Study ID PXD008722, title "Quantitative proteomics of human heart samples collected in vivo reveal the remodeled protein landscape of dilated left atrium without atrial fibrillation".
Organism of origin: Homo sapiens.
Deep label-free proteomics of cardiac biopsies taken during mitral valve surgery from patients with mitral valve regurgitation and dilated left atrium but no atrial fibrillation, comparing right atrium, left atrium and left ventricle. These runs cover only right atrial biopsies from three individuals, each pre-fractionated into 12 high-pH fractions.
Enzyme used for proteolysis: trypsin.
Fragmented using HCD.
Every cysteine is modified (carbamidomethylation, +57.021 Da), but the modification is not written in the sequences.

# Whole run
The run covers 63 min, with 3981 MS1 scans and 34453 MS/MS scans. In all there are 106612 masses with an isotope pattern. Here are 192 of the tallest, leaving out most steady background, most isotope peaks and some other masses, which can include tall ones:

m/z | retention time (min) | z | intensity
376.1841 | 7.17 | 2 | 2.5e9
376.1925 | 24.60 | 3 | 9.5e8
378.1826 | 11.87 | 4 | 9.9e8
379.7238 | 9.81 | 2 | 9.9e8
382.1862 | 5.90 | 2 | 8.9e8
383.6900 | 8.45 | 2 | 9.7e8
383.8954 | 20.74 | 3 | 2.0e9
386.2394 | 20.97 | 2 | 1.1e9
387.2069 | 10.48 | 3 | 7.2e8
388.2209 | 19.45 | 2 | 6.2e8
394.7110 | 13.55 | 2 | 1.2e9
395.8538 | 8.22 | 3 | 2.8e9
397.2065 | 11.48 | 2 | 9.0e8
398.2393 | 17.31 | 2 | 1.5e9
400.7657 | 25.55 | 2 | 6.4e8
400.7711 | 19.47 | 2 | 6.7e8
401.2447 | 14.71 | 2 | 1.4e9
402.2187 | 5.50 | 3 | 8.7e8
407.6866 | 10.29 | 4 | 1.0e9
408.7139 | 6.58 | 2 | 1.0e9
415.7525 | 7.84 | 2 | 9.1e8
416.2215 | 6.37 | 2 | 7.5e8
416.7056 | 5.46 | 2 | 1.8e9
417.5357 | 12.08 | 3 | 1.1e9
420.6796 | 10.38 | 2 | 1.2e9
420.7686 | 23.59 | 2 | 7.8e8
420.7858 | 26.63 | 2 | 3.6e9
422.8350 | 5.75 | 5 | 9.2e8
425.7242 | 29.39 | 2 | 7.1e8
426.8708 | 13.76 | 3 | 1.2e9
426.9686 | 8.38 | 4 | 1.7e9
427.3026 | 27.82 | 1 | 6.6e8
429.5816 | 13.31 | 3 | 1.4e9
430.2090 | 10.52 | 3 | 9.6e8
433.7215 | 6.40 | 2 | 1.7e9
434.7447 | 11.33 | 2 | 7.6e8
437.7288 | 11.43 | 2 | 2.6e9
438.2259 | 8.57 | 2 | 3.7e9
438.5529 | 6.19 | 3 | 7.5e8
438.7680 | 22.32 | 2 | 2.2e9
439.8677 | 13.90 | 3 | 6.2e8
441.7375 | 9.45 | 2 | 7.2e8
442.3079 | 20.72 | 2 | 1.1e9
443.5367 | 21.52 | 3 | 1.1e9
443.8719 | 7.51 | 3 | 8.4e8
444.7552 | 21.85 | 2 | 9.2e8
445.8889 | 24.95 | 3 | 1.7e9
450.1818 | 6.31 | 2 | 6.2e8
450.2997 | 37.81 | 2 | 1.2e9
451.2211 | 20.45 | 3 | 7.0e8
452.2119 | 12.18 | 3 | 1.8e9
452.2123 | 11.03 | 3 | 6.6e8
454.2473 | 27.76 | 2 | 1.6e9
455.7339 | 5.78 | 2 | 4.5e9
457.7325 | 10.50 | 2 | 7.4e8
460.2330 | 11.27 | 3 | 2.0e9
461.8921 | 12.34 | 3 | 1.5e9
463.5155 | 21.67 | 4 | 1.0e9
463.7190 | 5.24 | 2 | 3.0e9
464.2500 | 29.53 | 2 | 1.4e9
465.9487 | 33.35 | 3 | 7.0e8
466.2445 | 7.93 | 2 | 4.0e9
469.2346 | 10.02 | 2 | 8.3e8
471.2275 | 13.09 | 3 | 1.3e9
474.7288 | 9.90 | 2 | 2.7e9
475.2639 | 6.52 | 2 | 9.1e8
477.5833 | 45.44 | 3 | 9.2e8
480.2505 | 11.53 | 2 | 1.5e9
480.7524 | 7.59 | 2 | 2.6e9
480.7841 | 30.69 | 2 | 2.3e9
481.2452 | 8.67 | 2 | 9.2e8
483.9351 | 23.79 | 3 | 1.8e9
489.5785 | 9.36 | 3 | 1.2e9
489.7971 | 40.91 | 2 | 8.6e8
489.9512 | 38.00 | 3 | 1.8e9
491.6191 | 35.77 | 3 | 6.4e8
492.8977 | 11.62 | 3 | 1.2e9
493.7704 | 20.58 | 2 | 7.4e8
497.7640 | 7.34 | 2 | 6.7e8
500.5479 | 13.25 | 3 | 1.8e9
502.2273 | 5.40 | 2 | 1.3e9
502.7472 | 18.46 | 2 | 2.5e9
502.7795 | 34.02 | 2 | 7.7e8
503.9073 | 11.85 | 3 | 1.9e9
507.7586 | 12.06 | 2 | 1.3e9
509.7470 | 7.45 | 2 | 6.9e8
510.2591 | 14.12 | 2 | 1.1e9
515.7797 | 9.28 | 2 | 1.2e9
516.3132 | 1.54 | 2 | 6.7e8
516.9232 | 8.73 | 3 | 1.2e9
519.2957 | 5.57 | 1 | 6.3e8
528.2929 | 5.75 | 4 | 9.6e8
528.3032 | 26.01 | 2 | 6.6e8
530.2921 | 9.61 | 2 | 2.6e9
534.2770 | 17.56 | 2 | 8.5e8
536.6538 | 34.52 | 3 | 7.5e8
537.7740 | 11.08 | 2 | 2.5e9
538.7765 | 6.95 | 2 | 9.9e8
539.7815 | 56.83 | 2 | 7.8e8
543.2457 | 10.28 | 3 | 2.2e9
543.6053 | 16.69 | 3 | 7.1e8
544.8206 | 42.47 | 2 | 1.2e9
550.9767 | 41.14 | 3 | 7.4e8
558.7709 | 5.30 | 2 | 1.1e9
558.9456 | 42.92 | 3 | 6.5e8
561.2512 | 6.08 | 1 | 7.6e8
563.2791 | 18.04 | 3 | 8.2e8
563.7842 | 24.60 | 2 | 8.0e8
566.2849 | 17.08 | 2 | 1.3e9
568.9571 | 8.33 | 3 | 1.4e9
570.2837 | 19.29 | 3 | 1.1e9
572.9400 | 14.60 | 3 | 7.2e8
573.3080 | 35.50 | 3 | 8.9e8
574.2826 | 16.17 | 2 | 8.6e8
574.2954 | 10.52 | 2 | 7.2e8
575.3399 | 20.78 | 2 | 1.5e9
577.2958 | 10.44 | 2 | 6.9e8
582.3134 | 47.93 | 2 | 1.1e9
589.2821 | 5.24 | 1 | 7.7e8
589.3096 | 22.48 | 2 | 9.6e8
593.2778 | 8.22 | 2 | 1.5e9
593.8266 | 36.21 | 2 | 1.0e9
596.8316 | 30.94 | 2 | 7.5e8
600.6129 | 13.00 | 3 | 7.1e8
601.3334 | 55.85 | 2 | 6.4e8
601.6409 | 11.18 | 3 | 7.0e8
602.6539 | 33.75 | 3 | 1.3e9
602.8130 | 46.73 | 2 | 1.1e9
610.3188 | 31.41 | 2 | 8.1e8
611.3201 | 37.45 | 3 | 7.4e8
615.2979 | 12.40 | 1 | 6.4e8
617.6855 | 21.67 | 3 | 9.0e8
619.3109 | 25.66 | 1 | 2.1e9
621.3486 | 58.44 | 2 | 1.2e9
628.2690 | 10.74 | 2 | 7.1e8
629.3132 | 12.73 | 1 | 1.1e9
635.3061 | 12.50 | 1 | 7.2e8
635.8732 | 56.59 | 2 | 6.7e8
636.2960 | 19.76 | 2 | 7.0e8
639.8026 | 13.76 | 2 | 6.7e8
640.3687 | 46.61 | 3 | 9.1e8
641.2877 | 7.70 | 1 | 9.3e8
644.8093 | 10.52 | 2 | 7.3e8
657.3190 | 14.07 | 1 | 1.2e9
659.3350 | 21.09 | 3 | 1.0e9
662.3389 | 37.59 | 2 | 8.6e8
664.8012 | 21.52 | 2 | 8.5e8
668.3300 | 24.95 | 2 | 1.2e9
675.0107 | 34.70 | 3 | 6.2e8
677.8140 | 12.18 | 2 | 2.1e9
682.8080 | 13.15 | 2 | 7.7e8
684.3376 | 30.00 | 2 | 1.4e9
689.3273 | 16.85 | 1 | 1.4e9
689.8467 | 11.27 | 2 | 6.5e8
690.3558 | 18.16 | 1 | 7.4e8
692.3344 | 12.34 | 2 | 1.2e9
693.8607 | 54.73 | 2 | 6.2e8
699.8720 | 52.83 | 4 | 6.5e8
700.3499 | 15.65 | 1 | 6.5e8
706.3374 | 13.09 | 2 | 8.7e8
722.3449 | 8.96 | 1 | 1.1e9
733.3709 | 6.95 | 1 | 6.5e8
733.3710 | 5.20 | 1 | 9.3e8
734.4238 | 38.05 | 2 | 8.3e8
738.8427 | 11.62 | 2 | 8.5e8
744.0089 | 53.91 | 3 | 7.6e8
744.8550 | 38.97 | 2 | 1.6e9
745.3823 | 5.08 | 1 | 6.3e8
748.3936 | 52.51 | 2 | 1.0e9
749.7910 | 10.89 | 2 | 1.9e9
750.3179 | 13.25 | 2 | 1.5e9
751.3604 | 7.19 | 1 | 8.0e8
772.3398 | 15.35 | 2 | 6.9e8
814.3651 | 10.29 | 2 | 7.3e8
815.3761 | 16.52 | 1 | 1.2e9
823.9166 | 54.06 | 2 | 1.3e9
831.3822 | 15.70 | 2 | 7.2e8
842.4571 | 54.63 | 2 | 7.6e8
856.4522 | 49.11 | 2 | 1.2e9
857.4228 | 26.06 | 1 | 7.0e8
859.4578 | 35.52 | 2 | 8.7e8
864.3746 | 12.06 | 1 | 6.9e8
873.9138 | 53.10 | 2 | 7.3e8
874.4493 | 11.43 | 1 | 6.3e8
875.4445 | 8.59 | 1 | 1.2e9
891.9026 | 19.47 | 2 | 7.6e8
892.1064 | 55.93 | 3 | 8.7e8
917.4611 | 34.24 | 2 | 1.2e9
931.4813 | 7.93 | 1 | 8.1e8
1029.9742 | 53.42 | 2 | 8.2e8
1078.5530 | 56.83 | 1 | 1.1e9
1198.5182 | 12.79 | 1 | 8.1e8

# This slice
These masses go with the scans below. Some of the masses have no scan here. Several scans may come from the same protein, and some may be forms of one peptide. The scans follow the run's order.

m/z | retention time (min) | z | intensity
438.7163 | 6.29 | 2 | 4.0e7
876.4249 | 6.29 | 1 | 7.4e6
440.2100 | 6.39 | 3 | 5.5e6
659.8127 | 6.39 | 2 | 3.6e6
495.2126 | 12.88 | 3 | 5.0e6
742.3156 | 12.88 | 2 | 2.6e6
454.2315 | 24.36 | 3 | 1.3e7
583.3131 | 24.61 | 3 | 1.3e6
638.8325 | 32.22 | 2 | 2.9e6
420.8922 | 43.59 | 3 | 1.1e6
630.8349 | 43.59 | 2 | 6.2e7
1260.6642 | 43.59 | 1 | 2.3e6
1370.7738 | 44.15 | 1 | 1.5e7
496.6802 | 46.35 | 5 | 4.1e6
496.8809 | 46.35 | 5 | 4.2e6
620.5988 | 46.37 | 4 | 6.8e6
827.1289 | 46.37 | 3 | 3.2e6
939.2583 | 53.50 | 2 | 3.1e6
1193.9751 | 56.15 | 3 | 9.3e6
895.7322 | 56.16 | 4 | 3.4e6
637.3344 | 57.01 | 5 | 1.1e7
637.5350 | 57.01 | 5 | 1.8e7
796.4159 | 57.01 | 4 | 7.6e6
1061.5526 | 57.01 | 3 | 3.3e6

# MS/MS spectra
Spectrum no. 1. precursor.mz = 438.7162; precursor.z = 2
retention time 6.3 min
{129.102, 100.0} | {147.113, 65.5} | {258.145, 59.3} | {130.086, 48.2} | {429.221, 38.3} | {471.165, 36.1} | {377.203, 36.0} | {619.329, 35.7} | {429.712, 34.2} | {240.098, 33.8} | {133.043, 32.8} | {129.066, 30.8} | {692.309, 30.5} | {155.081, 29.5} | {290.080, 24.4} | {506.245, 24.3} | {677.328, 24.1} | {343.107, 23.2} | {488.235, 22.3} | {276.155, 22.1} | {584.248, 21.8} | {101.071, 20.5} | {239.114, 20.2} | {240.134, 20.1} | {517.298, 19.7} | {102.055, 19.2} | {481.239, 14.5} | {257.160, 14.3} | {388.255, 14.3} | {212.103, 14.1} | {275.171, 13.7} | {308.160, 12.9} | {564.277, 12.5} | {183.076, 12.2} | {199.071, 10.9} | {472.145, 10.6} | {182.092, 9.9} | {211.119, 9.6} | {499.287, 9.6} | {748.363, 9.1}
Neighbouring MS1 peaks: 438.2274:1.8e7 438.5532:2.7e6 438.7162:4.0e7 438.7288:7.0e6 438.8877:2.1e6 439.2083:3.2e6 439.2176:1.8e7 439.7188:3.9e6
Possible identities: {"QACEIQK": 0.99}
Ions assigned: y1 (147.113) | y2 (275.171) | y3 (388.255) | y4 (517.298) | y5 (677.328) | y6 (748.363) | y1-18 (129.102) | y1-17 (130.086) | y2-18 (257.160) | y2-17 (258.145) | y4-18 (499.287) | b2-18 (182.092) | b2-17 (183.076) | b3-17 (343.107) | b4-18 (471.165) | b4-17 (472.145) | b5-18 (584.248) | a1 (101.071) | precursor-18^2 (429.712) | CE internal (290.080) | E immonium (102.055) | C(cam) immonium (133.043)

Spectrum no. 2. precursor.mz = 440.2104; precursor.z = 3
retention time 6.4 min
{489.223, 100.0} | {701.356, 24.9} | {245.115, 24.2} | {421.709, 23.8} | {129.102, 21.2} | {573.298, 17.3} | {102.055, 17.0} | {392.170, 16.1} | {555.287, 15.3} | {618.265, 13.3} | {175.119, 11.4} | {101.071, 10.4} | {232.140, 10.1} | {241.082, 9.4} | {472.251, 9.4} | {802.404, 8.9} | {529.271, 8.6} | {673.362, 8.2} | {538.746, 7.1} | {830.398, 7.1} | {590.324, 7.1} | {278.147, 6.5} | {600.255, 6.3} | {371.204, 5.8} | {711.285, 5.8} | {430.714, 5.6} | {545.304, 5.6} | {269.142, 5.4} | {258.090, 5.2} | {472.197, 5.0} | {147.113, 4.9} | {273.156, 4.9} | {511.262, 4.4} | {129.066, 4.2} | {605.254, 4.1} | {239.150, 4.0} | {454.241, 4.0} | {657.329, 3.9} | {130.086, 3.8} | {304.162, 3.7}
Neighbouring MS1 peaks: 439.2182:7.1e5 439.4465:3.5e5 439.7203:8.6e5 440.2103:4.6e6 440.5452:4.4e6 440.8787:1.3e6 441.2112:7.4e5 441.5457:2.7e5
Possible identities: {"VRDTTQEPCGR": 0.99}
Ions assigned: y1 (175.119) | y2 (232.140) | y3 (392.170) | y4 (489.223) | y4^2 (245.115) | y5 (618.265) | b3 (371.204) | b4 (472.251) | b5 (573.298) | b6 (701.356) | b7 (830.398) | y4-17 (472.197) | y5-18 (600.255) | b2-17 (239.150) | b4-18 (454.241) | b5-18 (555.287) | b5-18^2 (278.147) | a5 (545.304) | a6 (673.362) | a7 (802.404) | PC internal (258.090) | Q immonium (101.071) | E immonium (102.055)

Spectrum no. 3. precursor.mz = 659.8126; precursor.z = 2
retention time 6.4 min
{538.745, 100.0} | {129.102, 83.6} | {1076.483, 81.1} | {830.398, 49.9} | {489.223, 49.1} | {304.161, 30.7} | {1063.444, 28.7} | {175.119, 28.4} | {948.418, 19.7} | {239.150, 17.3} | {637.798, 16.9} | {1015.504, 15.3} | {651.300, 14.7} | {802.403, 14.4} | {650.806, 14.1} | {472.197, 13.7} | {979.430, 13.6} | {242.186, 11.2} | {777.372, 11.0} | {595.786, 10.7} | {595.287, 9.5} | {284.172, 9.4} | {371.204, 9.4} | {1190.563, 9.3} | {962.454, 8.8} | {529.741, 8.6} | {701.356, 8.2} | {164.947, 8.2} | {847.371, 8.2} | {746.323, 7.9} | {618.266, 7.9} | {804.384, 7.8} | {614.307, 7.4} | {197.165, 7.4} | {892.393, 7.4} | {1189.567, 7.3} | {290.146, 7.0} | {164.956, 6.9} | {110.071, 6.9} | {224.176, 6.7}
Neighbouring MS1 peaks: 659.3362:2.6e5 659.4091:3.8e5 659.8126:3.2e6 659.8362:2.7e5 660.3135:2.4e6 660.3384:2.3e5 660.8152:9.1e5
The same neutral mass as scan 2, in a different charge state and at about the same time. Shared peaks include scan 2's b3, b6, b7, y1, y4 and y5.
Possible identities: {"VRDTTQEPCGR": 0.99}
Ions assigned: y1 (175.119) | y4 (489.223) | y5 (618.266) | y6 (746.323) | y7 (847.371) | y8 (948.418) | y9 (1063.444) | b3 (371.204) | b6 (701.356) | b7 (830.398) | y4-17 (472.197) | b2-17 (239.150) | a7 (802.403) | precursor-18^2 (650.806) | precursor-17^2 (651.300)
Probable co-eluting peptide: KLPSDTEKEDR, 2+, precursor 659.34. Ions: b2 (242.186) | y2 (290.146) | y6 (777.372) | y7 (892.393) | y8 (979.430) | y9 (1076.483) | y10 (1189.567)

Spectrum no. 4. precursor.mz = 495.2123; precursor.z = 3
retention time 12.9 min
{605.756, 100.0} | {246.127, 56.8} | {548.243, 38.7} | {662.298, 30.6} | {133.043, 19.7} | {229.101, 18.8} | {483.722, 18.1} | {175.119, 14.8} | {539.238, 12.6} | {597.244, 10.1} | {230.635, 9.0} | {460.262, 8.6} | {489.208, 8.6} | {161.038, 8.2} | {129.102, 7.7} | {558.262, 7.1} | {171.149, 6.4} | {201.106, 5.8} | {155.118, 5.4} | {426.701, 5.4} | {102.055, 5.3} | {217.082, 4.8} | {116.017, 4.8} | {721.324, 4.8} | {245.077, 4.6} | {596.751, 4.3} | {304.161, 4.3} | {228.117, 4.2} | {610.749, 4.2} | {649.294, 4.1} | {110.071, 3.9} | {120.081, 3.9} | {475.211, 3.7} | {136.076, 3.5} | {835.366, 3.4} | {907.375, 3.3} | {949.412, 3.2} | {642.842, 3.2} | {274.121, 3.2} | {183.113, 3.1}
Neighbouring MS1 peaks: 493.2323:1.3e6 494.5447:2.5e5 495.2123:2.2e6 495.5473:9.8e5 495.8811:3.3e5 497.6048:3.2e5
Possible identities: {"CLDENNYDRER": 0.99}
Ions assigned: y1 (175.119) | y2 (304.161) | y3 (460.262) | y3^2 (230.635) | y6^2 (426.701) | y7^2 (483.722) | y8^2 (548.243) | y9^2 (605.756) | y10^2 (662.298) | b2 (274.121) | y4-17 (558.262) | y5-17 (721.324) | y6-17 (835.366) | y7-17 (949.412) | y7-17^2 (475.211) | y8-18^2 (539.238) | y9-18^2 (596.751) | y9-17^2 (597.244) | a1 (133.043) | a2 (246.127) | precursor-18^3 (489.208) | DE-28 internal (217.082) | DE internal (245.077) | E immonium (102.055) | Y immonium (136.076)

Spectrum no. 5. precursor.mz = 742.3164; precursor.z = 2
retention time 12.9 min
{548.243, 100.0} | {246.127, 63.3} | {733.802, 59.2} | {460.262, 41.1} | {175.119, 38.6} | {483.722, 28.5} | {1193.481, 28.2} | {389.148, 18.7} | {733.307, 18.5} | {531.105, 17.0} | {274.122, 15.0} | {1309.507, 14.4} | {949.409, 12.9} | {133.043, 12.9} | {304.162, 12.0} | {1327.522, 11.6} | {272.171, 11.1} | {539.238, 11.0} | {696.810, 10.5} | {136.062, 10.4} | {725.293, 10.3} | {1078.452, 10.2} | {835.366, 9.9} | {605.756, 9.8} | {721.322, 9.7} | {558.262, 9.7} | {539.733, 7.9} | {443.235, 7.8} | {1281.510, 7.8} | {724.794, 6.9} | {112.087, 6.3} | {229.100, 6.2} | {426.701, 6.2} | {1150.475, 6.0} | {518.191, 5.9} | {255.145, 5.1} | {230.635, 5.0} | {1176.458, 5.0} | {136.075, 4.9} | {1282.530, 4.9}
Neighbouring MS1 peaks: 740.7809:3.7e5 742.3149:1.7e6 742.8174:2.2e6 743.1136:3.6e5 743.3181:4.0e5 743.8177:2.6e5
Same neutral mass as scan 4, in a different charge state and at about the same time. The peaks in common include scan 4's b2, y1, y2, y3, y6^2, y7^2, y8^2 and y9^2.
Possible identities: {"CLDENNYDRER": 0.99}
Ions assigned: y1 (175.119) | y2 (304.162) | y3 (460.262) | y6^2 (426.701) | y7^2 (483.722) | y8^2 (548.243) | y9^2 (605.756) | b2 (274.122) | b3 (389.148) | b4 (518.191) | b10 (1309.507) | y3-17 (443.235) | y4-17 (558.262) | y5-17 (721.322) | y6-17 (835.366) | y7-17 (949.409) | y8-17 (1078.452) | y8-18^2 (539.238) | y8-17^2 (539.733) | y9-17 (1193.481) | a1 (133.043) | a2 (246.127) | a10 (1281.510) | precursor-18^2 (733.307) | precursor-17^2 (733.802) | R-17 immonium (112.087) | Y immonium (136.075)

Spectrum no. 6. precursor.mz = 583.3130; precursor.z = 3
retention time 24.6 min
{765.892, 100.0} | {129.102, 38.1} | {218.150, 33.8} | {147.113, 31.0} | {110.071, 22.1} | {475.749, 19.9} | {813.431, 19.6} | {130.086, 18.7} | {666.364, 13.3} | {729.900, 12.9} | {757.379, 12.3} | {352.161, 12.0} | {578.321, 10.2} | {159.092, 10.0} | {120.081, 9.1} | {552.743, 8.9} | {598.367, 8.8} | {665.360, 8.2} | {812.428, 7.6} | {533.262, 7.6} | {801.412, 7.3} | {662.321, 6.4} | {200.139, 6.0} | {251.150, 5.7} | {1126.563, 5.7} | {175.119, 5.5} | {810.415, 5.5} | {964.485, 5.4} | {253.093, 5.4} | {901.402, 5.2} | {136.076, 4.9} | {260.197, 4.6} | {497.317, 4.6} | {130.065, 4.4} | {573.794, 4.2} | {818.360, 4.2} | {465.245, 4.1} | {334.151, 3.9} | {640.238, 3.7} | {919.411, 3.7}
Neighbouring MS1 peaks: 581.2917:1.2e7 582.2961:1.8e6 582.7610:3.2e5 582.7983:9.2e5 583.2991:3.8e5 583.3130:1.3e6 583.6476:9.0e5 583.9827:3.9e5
Possible identities: {"RLLNTWTNRYPDAK": 0.90}
Ions assigned: y1 (147.113) | y2 (218.150) | y8 (964.485) | b4 (497.317) | b5 (598.367) | b9^2 (578.321) | b12^2 (765.892) | b13^2 (801.412) | y1-18 (129.102) | y1-17 (130.086) | y2-18 (200.139) | b12-17^2 (757.379) | Y immonium (136.076) | W immonium (159.092)

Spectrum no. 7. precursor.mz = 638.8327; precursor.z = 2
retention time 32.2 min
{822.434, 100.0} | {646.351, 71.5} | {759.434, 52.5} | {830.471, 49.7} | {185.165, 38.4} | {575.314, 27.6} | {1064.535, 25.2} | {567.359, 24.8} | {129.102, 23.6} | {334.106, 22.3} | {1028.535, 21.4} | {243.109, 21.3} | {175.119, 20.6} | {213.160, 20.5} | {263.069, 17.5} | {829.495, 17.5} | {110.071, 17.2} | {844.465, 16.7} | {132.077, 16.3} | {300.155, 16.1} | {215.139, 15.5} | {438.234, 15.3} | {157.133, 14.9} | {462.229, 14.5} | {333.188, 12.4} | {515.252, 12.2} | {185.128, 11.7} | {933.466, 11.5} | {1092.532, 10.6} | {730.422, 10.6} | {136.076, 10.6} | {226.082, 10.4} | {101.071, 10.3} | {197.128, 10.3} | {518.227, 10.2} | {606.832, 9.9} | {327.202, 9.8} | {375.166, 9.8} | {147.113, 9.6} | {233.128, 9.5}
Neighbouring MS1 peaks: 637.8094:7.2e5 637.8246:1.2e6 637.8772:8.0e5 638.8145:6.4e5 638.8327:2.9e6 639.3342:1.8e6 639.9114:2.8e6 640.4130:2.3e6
Possible identities: {"LADM(ox)ALALESAR": 0.99}
Ions assigned: y1 (175.119) | y3 (333.188) | y4 (462.229) | y5 (575.314) | y6 (646.351) | y7 (759.434) | y8 (830.471) | y10 (1092.532) | b2 (185.128) | b3 (300.155) | b5 (518.227) | y10-64 (1028.535) | a2 (157.133) | precursor-64^2 (606.832) | ADM(ox) internal (334.106)
Probable co-eluting peptide: IVNQPSSLFGSK, 2+, precursor 638.85. Ions: y1 (147.113) | b2 (213.160) | b3 (327.202) | y4 (438.234) | y8 (822.434) | y10 (1064.535)

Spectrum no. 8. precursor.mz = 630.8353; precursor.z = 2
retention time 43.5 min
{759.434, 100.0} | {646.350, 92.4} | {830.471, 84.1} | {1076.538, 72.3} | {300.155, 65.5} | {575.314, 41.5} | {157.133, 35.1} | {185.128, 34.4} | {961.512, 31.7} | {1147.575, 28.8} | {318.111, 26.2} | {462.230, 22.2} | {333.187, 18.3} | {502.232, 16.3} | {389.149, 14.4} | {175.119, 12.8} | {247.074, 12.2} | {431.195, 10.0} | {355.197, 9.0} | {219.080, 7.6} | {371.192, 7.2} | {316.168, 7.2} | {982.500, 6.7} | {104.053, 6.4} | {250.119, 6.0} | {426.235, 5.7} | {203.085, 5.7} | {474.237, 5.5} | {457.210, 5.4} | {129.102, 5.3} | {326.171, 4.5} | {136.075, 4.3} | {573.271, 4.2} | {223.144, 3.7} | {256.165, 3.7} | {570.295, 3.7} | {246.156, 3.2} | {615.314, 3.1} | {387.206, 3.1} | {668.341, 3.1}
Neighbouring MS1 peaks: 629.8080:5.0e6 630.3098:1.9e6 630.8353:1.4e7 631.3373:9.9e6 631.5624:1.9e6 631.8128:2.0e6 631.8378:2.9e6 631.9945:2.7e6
Relative to scan 7, this peptide measures about 15.99 Da lighter. Shared peaks include that scan's b3, y1, y3, y4, y5, y6, y7 and y8. Moved by the same mass: scan 7's b5 to 502.232, y10 to 1076.538.
Possible identities: {"LADMALALESAR": 0.99}
Ions assigned: y1 (175.119) | y2 (246.156) | y3 (333.187) | y4 (462.230) | y5 (575.314) | y6 (646.350) | y7 (759.434) | y8 (830.471) | y9 (961.512) | y10 (1076.538) | y11 (1147.575) | b2 (185.128) | b3 (300.155) | b4 (431.195) | b5 (502.232) | b6 (615.314) | b7-18 (668.341) | a2 (157.133) | a5 (474.237) | MA internal (203.085) | DM-28 internal (219.080) | DM internal (247.074) | ALA internal (256.165) | MAL internal (316.168) | ADM internal (318.111) | MALA internal (387.206) | ADMA internal (389.149) | M immonium (104.053)

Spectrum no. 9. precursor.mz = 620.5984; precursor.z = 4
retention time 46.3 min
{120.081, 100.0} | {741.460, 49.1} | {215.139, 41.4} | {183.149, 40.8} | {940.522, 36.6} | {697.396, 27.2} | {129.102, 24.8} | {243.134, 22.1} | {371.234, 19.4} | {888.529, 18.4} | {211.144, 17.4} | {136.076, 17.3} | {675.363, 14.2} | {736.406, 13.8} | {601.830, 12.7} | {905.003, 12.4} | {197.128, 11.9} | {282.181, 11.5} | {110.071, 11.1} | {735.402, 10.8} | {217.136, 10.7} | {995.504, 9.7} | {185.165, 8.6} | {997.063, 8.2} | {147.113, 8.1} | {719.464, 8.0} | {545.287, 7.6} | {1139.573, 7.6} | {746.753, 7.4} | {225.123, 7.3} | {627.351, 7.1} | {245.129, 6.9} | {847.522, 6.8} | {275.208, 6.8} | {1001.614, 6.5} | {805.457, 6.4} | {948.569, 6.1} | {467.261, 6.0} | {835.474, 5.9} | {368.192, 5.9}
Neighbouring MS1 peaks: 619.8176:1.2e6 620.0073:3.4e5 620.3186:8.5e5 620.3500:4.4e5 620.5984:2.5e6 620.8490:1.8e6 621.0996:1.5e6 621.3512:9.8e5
Possible identities: {"ELFPIAAQVDKEHLFPAAQVKK": 0.99}
Ions assigned: y1 (147.113) | y2 (275.208) | y7 (741.460) | y7^2 (371.234) | y8 (888.529) | y9 (1001.614) | y14^2 (805.457) | y16^2 (905.003) | y17^2 (940.522) | y17^3 (627.351) | y18^2 (997.063) | y19^3 (697.396) | b2 (243.134) | y1-18 (129.102) | b2-18 (225.123) | a2 (215.139) | PI-28 internal (183.149) | PI internal (211.144) | FP internal (245.129) | PIA internal (282.181) | PAAQ internal (368.192) | PAAQV internal (467.261) | H immonium (110.071) | F immonium (120.081)

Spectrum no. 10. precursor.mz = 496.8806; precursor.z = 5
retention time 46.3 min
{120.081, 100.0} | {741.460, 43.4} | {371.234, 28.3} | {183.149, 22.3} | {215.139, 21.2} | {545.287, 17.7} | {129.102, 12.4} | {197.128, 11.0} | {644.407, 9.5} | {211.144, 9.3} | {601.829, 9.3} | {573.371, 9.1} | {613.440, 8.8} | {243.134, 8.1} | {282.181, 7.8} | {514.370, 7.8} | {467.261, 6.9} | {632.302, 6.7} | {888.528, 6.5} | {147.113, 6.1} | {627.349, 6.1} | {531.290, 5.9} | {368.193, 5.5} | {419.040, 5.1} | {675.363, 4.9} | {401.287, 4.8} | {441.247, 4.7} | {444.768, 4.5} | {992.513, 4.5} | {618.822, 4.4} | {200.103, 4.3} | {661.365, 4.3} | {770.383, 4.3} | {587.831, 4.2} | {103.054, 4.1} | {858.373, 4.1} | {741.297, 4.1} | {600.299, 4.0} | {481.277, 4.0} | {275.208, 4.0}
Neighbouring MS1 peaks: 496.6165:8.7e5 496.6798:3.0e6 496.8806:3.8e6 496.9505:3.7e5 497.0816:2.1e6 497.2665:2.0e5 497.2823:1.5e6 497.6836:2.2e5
Possible identities: {"ELFPIAAQVDKEHLFPAAQVKK picked at isotope +1": 0.90}
Ions assigned: y1 (147.113) | y2 (275.208) | y5 (573.371) | y6 (644.407) | y7 (741.460) | y7^2 (371.234) | y8 (888.528) | y8^2 (444.768) | y17^3 (627.349) | b2 (243.134) | b14^3 (531.290) | y1-18 (129.102) | a2 (215.139) | PI-28 internal (183.149) | AQ internal (200.103) | PI internal (211.144) | PIA internal (282.181) | PAAQ internal (368.193) | PAAQV internal (467.261) | PIAAQ internal (481.277) | F immonium (120.081)

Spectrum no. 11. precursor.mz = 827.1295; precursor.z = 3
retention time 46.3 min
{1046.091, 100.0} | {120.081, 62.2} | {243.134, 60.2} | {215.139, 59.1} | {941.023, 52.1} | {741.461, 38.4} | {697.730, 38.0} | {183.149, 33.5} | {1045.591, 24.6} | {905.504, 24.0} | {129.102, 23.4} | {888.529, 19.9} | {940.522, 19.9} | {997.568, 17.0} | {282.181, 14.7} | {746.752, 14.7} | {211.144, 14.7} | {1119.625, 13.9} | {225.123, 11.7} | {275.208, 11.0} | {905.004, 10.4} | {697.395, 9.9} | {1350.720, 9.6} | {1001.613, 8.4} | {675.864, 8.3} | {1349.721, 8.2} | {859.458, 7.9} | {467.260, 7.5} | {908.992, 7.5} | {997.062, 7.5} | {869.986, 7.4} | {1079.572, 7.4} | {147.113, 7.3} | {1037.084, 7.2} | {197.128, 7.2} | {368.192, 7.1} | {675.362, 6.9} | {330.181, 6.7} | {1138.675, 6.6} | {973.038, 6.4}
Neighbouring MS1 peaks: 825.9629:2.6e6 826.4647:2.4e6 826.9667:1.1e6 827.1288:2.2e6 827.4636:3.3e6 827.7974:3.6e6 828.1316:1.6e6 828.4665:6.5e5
The same neutral mass as scan 9, in a different charge state and at about the same time. Recurring here: that scan's y2, y7, y8, y9, y16^2, y17^2, y18^2 and y19^3.
Possible identities: {"ELFPIAAQVDKEHLFPAAQVKK": 0.99}
Ions assigned: y1 (147.113) | y2 (275.208) | y7 (741.461) | y8 (888.529) | y9 (1001.613) | y10 (1138.675) | y16^2 (905.004) | y17^2 (940.522) | y18^2 (997.062) | y19^2 (1045.591) | y19^3 (697.395) | b2 (243.134) | y1-18 (129.102) | y19-17^2 (1037.084) | b2-18 (225.123) | a2 (215.139) | PI-28 internal (183.149) | PI internal (211.144) | PIA internal (282.181) | PAAQ internal (368.192) | PAAQV internal (467.260) | F immonium (120.081) | y18^2 isotope (997.568)

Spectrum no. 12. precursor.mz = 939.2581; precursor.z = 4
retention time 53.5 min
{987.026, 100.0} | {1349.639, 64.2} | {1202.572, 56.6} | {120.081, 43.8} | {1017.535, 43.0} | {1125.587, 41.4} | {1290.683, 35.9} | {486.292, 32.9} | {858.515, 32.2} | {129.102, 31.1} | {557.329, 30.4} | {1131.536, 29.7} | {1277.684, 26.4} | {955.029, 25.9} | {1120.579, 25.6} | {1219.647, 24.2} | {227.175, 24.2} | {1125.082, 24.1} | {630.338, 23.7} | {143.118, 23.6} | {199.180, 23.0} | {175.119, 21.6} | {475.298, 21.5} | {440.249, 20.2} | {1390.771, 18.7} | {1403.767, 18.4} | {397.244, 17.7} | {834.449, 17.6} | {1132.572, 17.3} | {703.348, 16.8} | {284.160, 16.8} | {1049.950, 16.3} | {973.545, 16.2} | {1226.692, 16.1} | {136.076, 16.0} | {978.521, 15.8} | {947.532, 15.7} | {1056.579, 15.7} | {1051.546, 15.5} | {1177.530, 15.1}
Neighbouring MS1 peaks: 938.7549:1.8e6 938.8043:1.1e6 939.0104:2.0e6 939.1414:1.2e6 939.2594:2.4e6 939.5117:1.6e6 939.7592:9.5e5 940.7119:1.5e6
Possible identities: {"GITSVVPSHQATVLLFEPSNGTLLAVM(ox)DGNVITAKR picked at isotope +2": 0.90}
Ions assigned: y1 (175.119) | y4 (475.298) | y8 (858.515) | y9 (973.545) | y10 (1120.579) | y11 (1219.647) | y12 (1290.683) | y13 (1403.767) | y19^2 (987.026) | y20^2 (1051.546) | y21^2 (1125.082) | b6 (557.329) | b13 (1277.684) | b14 (1390.771) | y10-64 (1056.579) | y12-64 (1226.692) | y19-64^2 (955.029) | y19-17^2 (978.521) | b5-18 (440.249) | b13-18^2 (630.338) | a2 (143.118) | LL-28 internal (199.180) | LL internal (227.175) | VPS internal (284.160) | F immonium (120.081) | y21^2 isotope (1125.587)

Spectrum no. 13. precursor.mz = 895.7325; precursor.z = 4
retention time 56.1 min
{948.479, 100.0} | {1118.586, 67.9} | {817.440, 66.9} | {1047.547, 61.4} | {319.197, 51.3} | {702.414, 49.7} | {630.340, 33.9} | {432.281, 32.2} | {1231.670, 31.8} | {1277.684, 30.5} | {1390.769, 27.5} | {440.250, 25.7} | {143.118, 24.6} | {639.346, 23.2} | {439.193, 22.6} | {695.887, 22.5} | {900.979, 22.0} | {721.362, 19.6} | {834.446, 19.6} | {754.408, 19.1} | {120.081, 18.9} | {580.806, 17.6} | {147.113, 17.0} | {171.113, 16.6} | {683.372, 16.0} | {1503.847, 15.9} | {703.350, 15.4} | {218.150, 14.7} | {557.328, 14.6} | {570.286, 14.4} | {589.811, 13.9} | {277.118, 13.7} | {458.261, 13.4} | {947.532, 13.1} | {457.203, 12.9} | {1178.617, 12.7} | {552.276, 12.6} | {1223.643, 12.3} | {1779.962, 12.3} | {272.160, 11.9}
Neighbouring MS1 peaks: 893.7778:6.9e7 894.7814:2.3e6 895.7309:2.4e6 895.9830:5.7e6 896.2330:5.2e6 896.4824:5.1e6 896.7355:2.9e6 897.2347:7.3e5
Possible identities: {"GITSVVPSHQATVLLFEPSNGTLLAVMDGNVITAK": 0.99}
Ions assigned: y1 (147.113) | y2 (218.150) | y3 (319.197) | y4 (432.281) | y7 (702.414) | y8 (817.440) | y9 (948.479) | y10 (1047.547) | y11 (1118.586) | y12 (1231.670) | y18^2 (900.979) | b2 (171.113) | b3 (272.160) | b5 (458.261) | b6 (557.328) | b12 (1178.617) | b12^2 (589.811) | b13 (1277.684) | b13^2 (639.346) | b14 (1390.769) | b14^2 (695.887) | b15 (1503.847) | b17 (1779.962) | b5-18 (440.250) | b12-18^2 (580.806) | b13-18^2 (630.340) | a2 (143.118) | FE internal (277.118) | PSNGT internal (457.203) | PSNGTL internal (570.286) | F immonium (120.081)

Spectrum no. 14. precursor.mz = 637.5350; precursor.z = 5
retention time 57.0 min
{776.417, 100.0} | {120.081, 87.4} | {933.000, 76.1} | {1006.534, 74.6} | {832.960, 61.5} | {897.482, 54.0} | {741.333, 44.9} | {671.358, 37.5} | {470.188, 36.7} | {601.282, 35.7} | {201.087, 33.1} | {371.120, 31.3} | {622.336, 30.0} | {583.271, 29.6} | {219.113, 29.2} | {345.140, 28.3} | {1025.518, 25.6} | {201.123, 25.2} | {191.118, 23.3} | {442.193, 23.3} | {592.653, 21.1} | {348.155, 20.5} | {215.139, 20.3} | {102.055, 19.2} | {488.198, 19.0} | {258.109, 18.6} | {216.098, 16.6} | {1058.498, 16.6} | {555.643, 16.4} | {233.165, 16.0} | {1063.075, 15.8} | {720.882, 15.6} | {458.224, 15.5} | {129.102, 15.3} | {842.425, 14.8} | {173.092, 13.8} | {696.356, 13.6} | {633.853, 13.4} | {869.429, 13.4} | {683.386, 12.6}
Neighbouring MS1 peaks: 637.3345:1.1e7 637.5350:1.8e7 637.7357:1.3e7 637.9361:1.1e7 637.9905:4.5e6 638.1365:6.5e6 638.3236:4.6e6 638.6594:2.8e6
Possible identities: {"ESGDVLLSGAEIFAELGEVIKGVKPAHCEK picked at isotope +1": 0.90}
Ions assigned: y6 (741.333) | y7 (869.429) | y9 (1025.518) | y11^2 (633.853) | y12^2 (683.386) | y14^2 (776.417) | y15^2 (832.960) | y15^3 (555.643) | y16^2 (897.482) | y17^2 (933.000) | y17^3 (622.336) | y18^2 (1006.534) | y18^3 (671.358) | y19^2 (1063.075) | b5 (488.198) | b6 (601.282) | b11 (1058.498) | y1-18 (129.102) | b4-18 (371.120) | b5-18 (470.188) | b6-18 (583.271) | b7-18 (696.356) | a1 (102.055) | AE-28 internal (173.092) | FA-28 internal (191.118) | AE internal (201.087) | LS internal (201.123) | SGA internal (216.098) | FA internal (219.113) | GAE internal (258.109) | SGAE internal (345.140) | FAE internal (348.155) | F immonium (120.081)

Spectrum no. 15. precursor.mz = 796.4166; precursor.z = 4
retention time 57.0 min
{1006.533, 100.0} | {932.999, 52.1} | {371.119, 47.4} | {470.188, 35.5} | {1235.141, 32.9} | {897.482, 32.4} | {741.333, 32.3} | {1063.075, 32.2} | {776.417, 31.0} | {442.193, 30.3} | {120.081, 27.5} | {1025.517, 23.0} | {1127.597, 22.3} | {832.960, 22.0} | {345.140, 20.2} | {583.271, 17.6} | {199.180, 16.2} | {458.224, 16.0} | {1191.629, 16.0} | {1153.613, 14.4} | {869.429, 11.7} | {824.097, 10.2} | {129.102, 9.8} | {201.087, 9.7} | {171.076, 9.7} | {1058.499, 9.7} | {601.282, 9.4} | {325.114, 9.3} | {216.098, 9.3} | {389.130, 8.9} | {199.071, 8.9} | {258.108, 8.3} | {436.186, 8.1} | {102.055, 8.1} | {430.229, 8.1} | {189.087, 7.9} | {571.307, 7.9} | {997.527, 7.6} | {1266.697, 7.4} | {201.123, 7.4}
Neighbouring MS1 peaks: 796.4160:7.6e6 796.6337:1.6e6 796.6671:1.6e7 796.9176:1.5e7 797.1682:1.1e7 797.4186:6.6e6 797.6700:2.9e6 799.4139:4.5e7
Possible identities: {"ESGDVLLSGAEIFAELGEVIKGVKPAHCEK": 0.99}
Ions assigned: y3 (436.186) | y6 (741.333) | y7 (869.429) | y9 (1025.517) | y10 (1153.613) | y11 (1266.697) | y14^2 (776.417) | y15^2 (832.960) | y16^2 (897.482) | y17^2 (932.999) | y18^2 (1006.533) | y19^2 (1063.075) | y20^2 (1127.597) | y22^2 (1191.629) | y23^2 (1235.141) | b4 (389.130) | b6 (601.282) | b11 (1058.499) | y1-18 (129.102) | y18-18^2 (997.527) | b2-18 (199.071) | b4-18 (371.119) | b5-18 (470.188) | b6-18 (583.271) | a1 (102.055) | a2 (189.087) | AE internal (201.087) | LS internal (201.123) | SGA internal (216.098) | GAE internal (258.108) | SGAE internal (345.140) | F immonium (120.081)

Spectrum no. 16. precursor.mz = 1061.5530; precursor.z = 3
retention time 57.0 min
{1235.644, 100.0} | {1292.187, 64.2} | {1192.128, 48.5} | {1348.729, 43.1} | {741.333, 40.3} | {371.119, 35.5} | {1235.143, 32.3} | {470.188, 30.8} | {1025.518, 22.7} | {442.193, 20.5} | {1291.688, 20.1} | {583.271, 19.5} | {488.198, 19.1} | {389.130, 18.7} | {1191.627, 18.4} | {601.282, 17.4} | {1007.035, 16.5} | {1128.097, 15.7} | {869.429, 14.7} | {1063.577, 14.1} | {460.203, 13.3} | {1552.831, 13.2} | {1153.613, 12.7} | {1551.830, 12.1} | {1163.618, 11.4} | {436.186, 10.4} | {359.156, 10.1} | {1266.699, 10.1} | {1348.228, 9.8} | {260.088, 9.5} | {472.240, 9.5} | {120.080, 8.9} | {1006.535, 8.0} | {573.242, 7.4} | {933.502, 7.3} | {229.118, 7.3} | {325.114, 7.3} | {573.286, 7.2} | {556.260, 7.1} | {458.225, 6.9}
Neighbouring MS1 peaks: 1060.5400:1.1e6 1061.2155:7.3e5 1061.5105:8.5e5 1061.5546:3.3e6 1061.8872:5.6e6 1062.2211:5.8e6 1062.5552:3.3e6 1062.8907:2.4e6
Same neutral mass as scan 15, in a different charge state and at about the same time. The peaks in common include scan 15's y6, y7, y9, y10, y11, y18^2, y22^2 and y23^2.
Possible identities: {"ESGDVLLSGAEIFAELGEVIKGVKPAHCEK": 0.90}
Ions assigned: y3 (436.186) | y4 (573.242) | y6 (741.333) | y7 (869.429) | y9 (1025.518) | y10 (1153.613) | y11 (1266.699) | y14 (1551.830) | y18^2 (1006.535) | y22^2 (1191.627) | y23^2 (1235.143) | y24^2 (1291.688) | y25^2 (1348.228) | b4 (389.130) | b5 (488.198) | b6 (601.282) | y12-17 (1348.729) | b4-18 (371.119) | b5-18 (470.188) | b6-18 (583.271) | a5 (460.203) | a6 (573.286) | EV internal (229.118) | SGD internal (260.088) | SGDV internal (359.156) | F immonium (120.080) | y18^2 isotope (1007.035) | y22^2 isotope (1192.128) | y14 isotope (1552.831)

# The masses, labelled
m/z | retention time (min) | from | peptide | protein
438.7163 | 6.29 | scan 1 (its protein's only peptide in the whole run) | QACEIQK | CMC4 (rests on one peptide)
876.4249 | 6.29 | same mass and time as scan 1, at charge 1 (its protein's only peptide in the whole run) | QACEIQK | CMC4 (rests on one peptide)
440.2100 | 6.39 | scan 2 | VRDTTQEPCGR | ANK2
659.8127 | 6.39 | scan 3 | VRDTTQEPCGR | ANK2
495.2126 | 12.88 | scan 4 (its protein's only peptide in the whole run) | CLDENNYDRER | CHCHD7 (rests on one peptide)
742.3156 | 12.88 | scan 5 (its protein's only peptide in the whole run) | CLDENNYDRER | CHCHD7 (rests on one peptide)
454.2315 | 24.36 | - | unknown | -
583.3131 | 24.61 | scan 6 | RLLNTWTNRYPDAK | PRKDC
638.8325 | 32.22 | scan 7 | LADM(ox)ALALESAR | ACADS
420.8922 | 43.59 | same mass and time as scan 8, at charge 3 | LADMALALESAR | ACADS
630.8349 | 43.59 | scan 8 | LADMALALESAR | ACADS
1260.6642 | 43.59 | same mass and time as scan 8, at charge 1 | LADMALALESAR | ACADS
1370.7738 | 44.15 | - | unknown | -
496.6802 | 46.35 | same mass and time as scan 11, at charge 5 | ELFPIAAQVDKEHLFPAAQVKK | ACADS
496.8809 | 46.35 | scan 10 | ELFPIAAQVDKEHLFPAAQVKK picked at isotope +1 | ACADS
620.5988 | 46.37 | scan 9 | ELFPIAAQVDKEHLFPAAQVKK | ACADS
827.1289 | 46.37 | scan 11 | ELFPIAAQVDKEHLFPAAQVKK | ACADS
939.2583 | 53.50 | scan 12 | GITSVVPSHQATVLLFEPSNGTLLAVM(ox)DGNVITAKR picked at isotope +2 | CRYM
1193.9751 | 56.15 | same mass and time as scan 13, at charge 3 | GITSVVPSHQATVLLFEPSNGTLLAVMDGNVITAK | CRYM
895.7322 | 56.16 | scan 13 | GITSVVPSHQATVLLFEPSNGTLLAVMDGNVITAK | CRYM
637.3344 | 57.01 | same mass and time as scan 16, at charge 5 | ESGDVLLSGAEIFAELGEVIKGVKPAHCEK | CRYM
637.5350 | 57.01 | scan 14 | ESGDVLLSGAEIFAELGEVIKGVKPAHCEK picked at isotope +1 | CRYM
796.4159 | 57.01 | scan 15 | ESGDVLLSGAEIFAELGEVIKGVKPAHCEK | CRYM
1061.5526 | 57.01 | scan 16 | ESGDVLLSGAEIFAELGEVIKGVKPAHCEK | CRYM

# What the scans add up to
- Scans 7, 8, 9, 10 and 11: 2 peptides of Short-chain specific acyl-CoA dehydrogenase, mitochondrial (ACADS, P16219). These scans cover residues 52-73 and 314-325 of its 412 residues.
- Scans 12, 13, 14, 15 and 16: 3 peptides of Ketimine reductase mu-crystallin (CRYM, Q14894). These scans cover residues 84-119 and 257-286 of its 314 residues.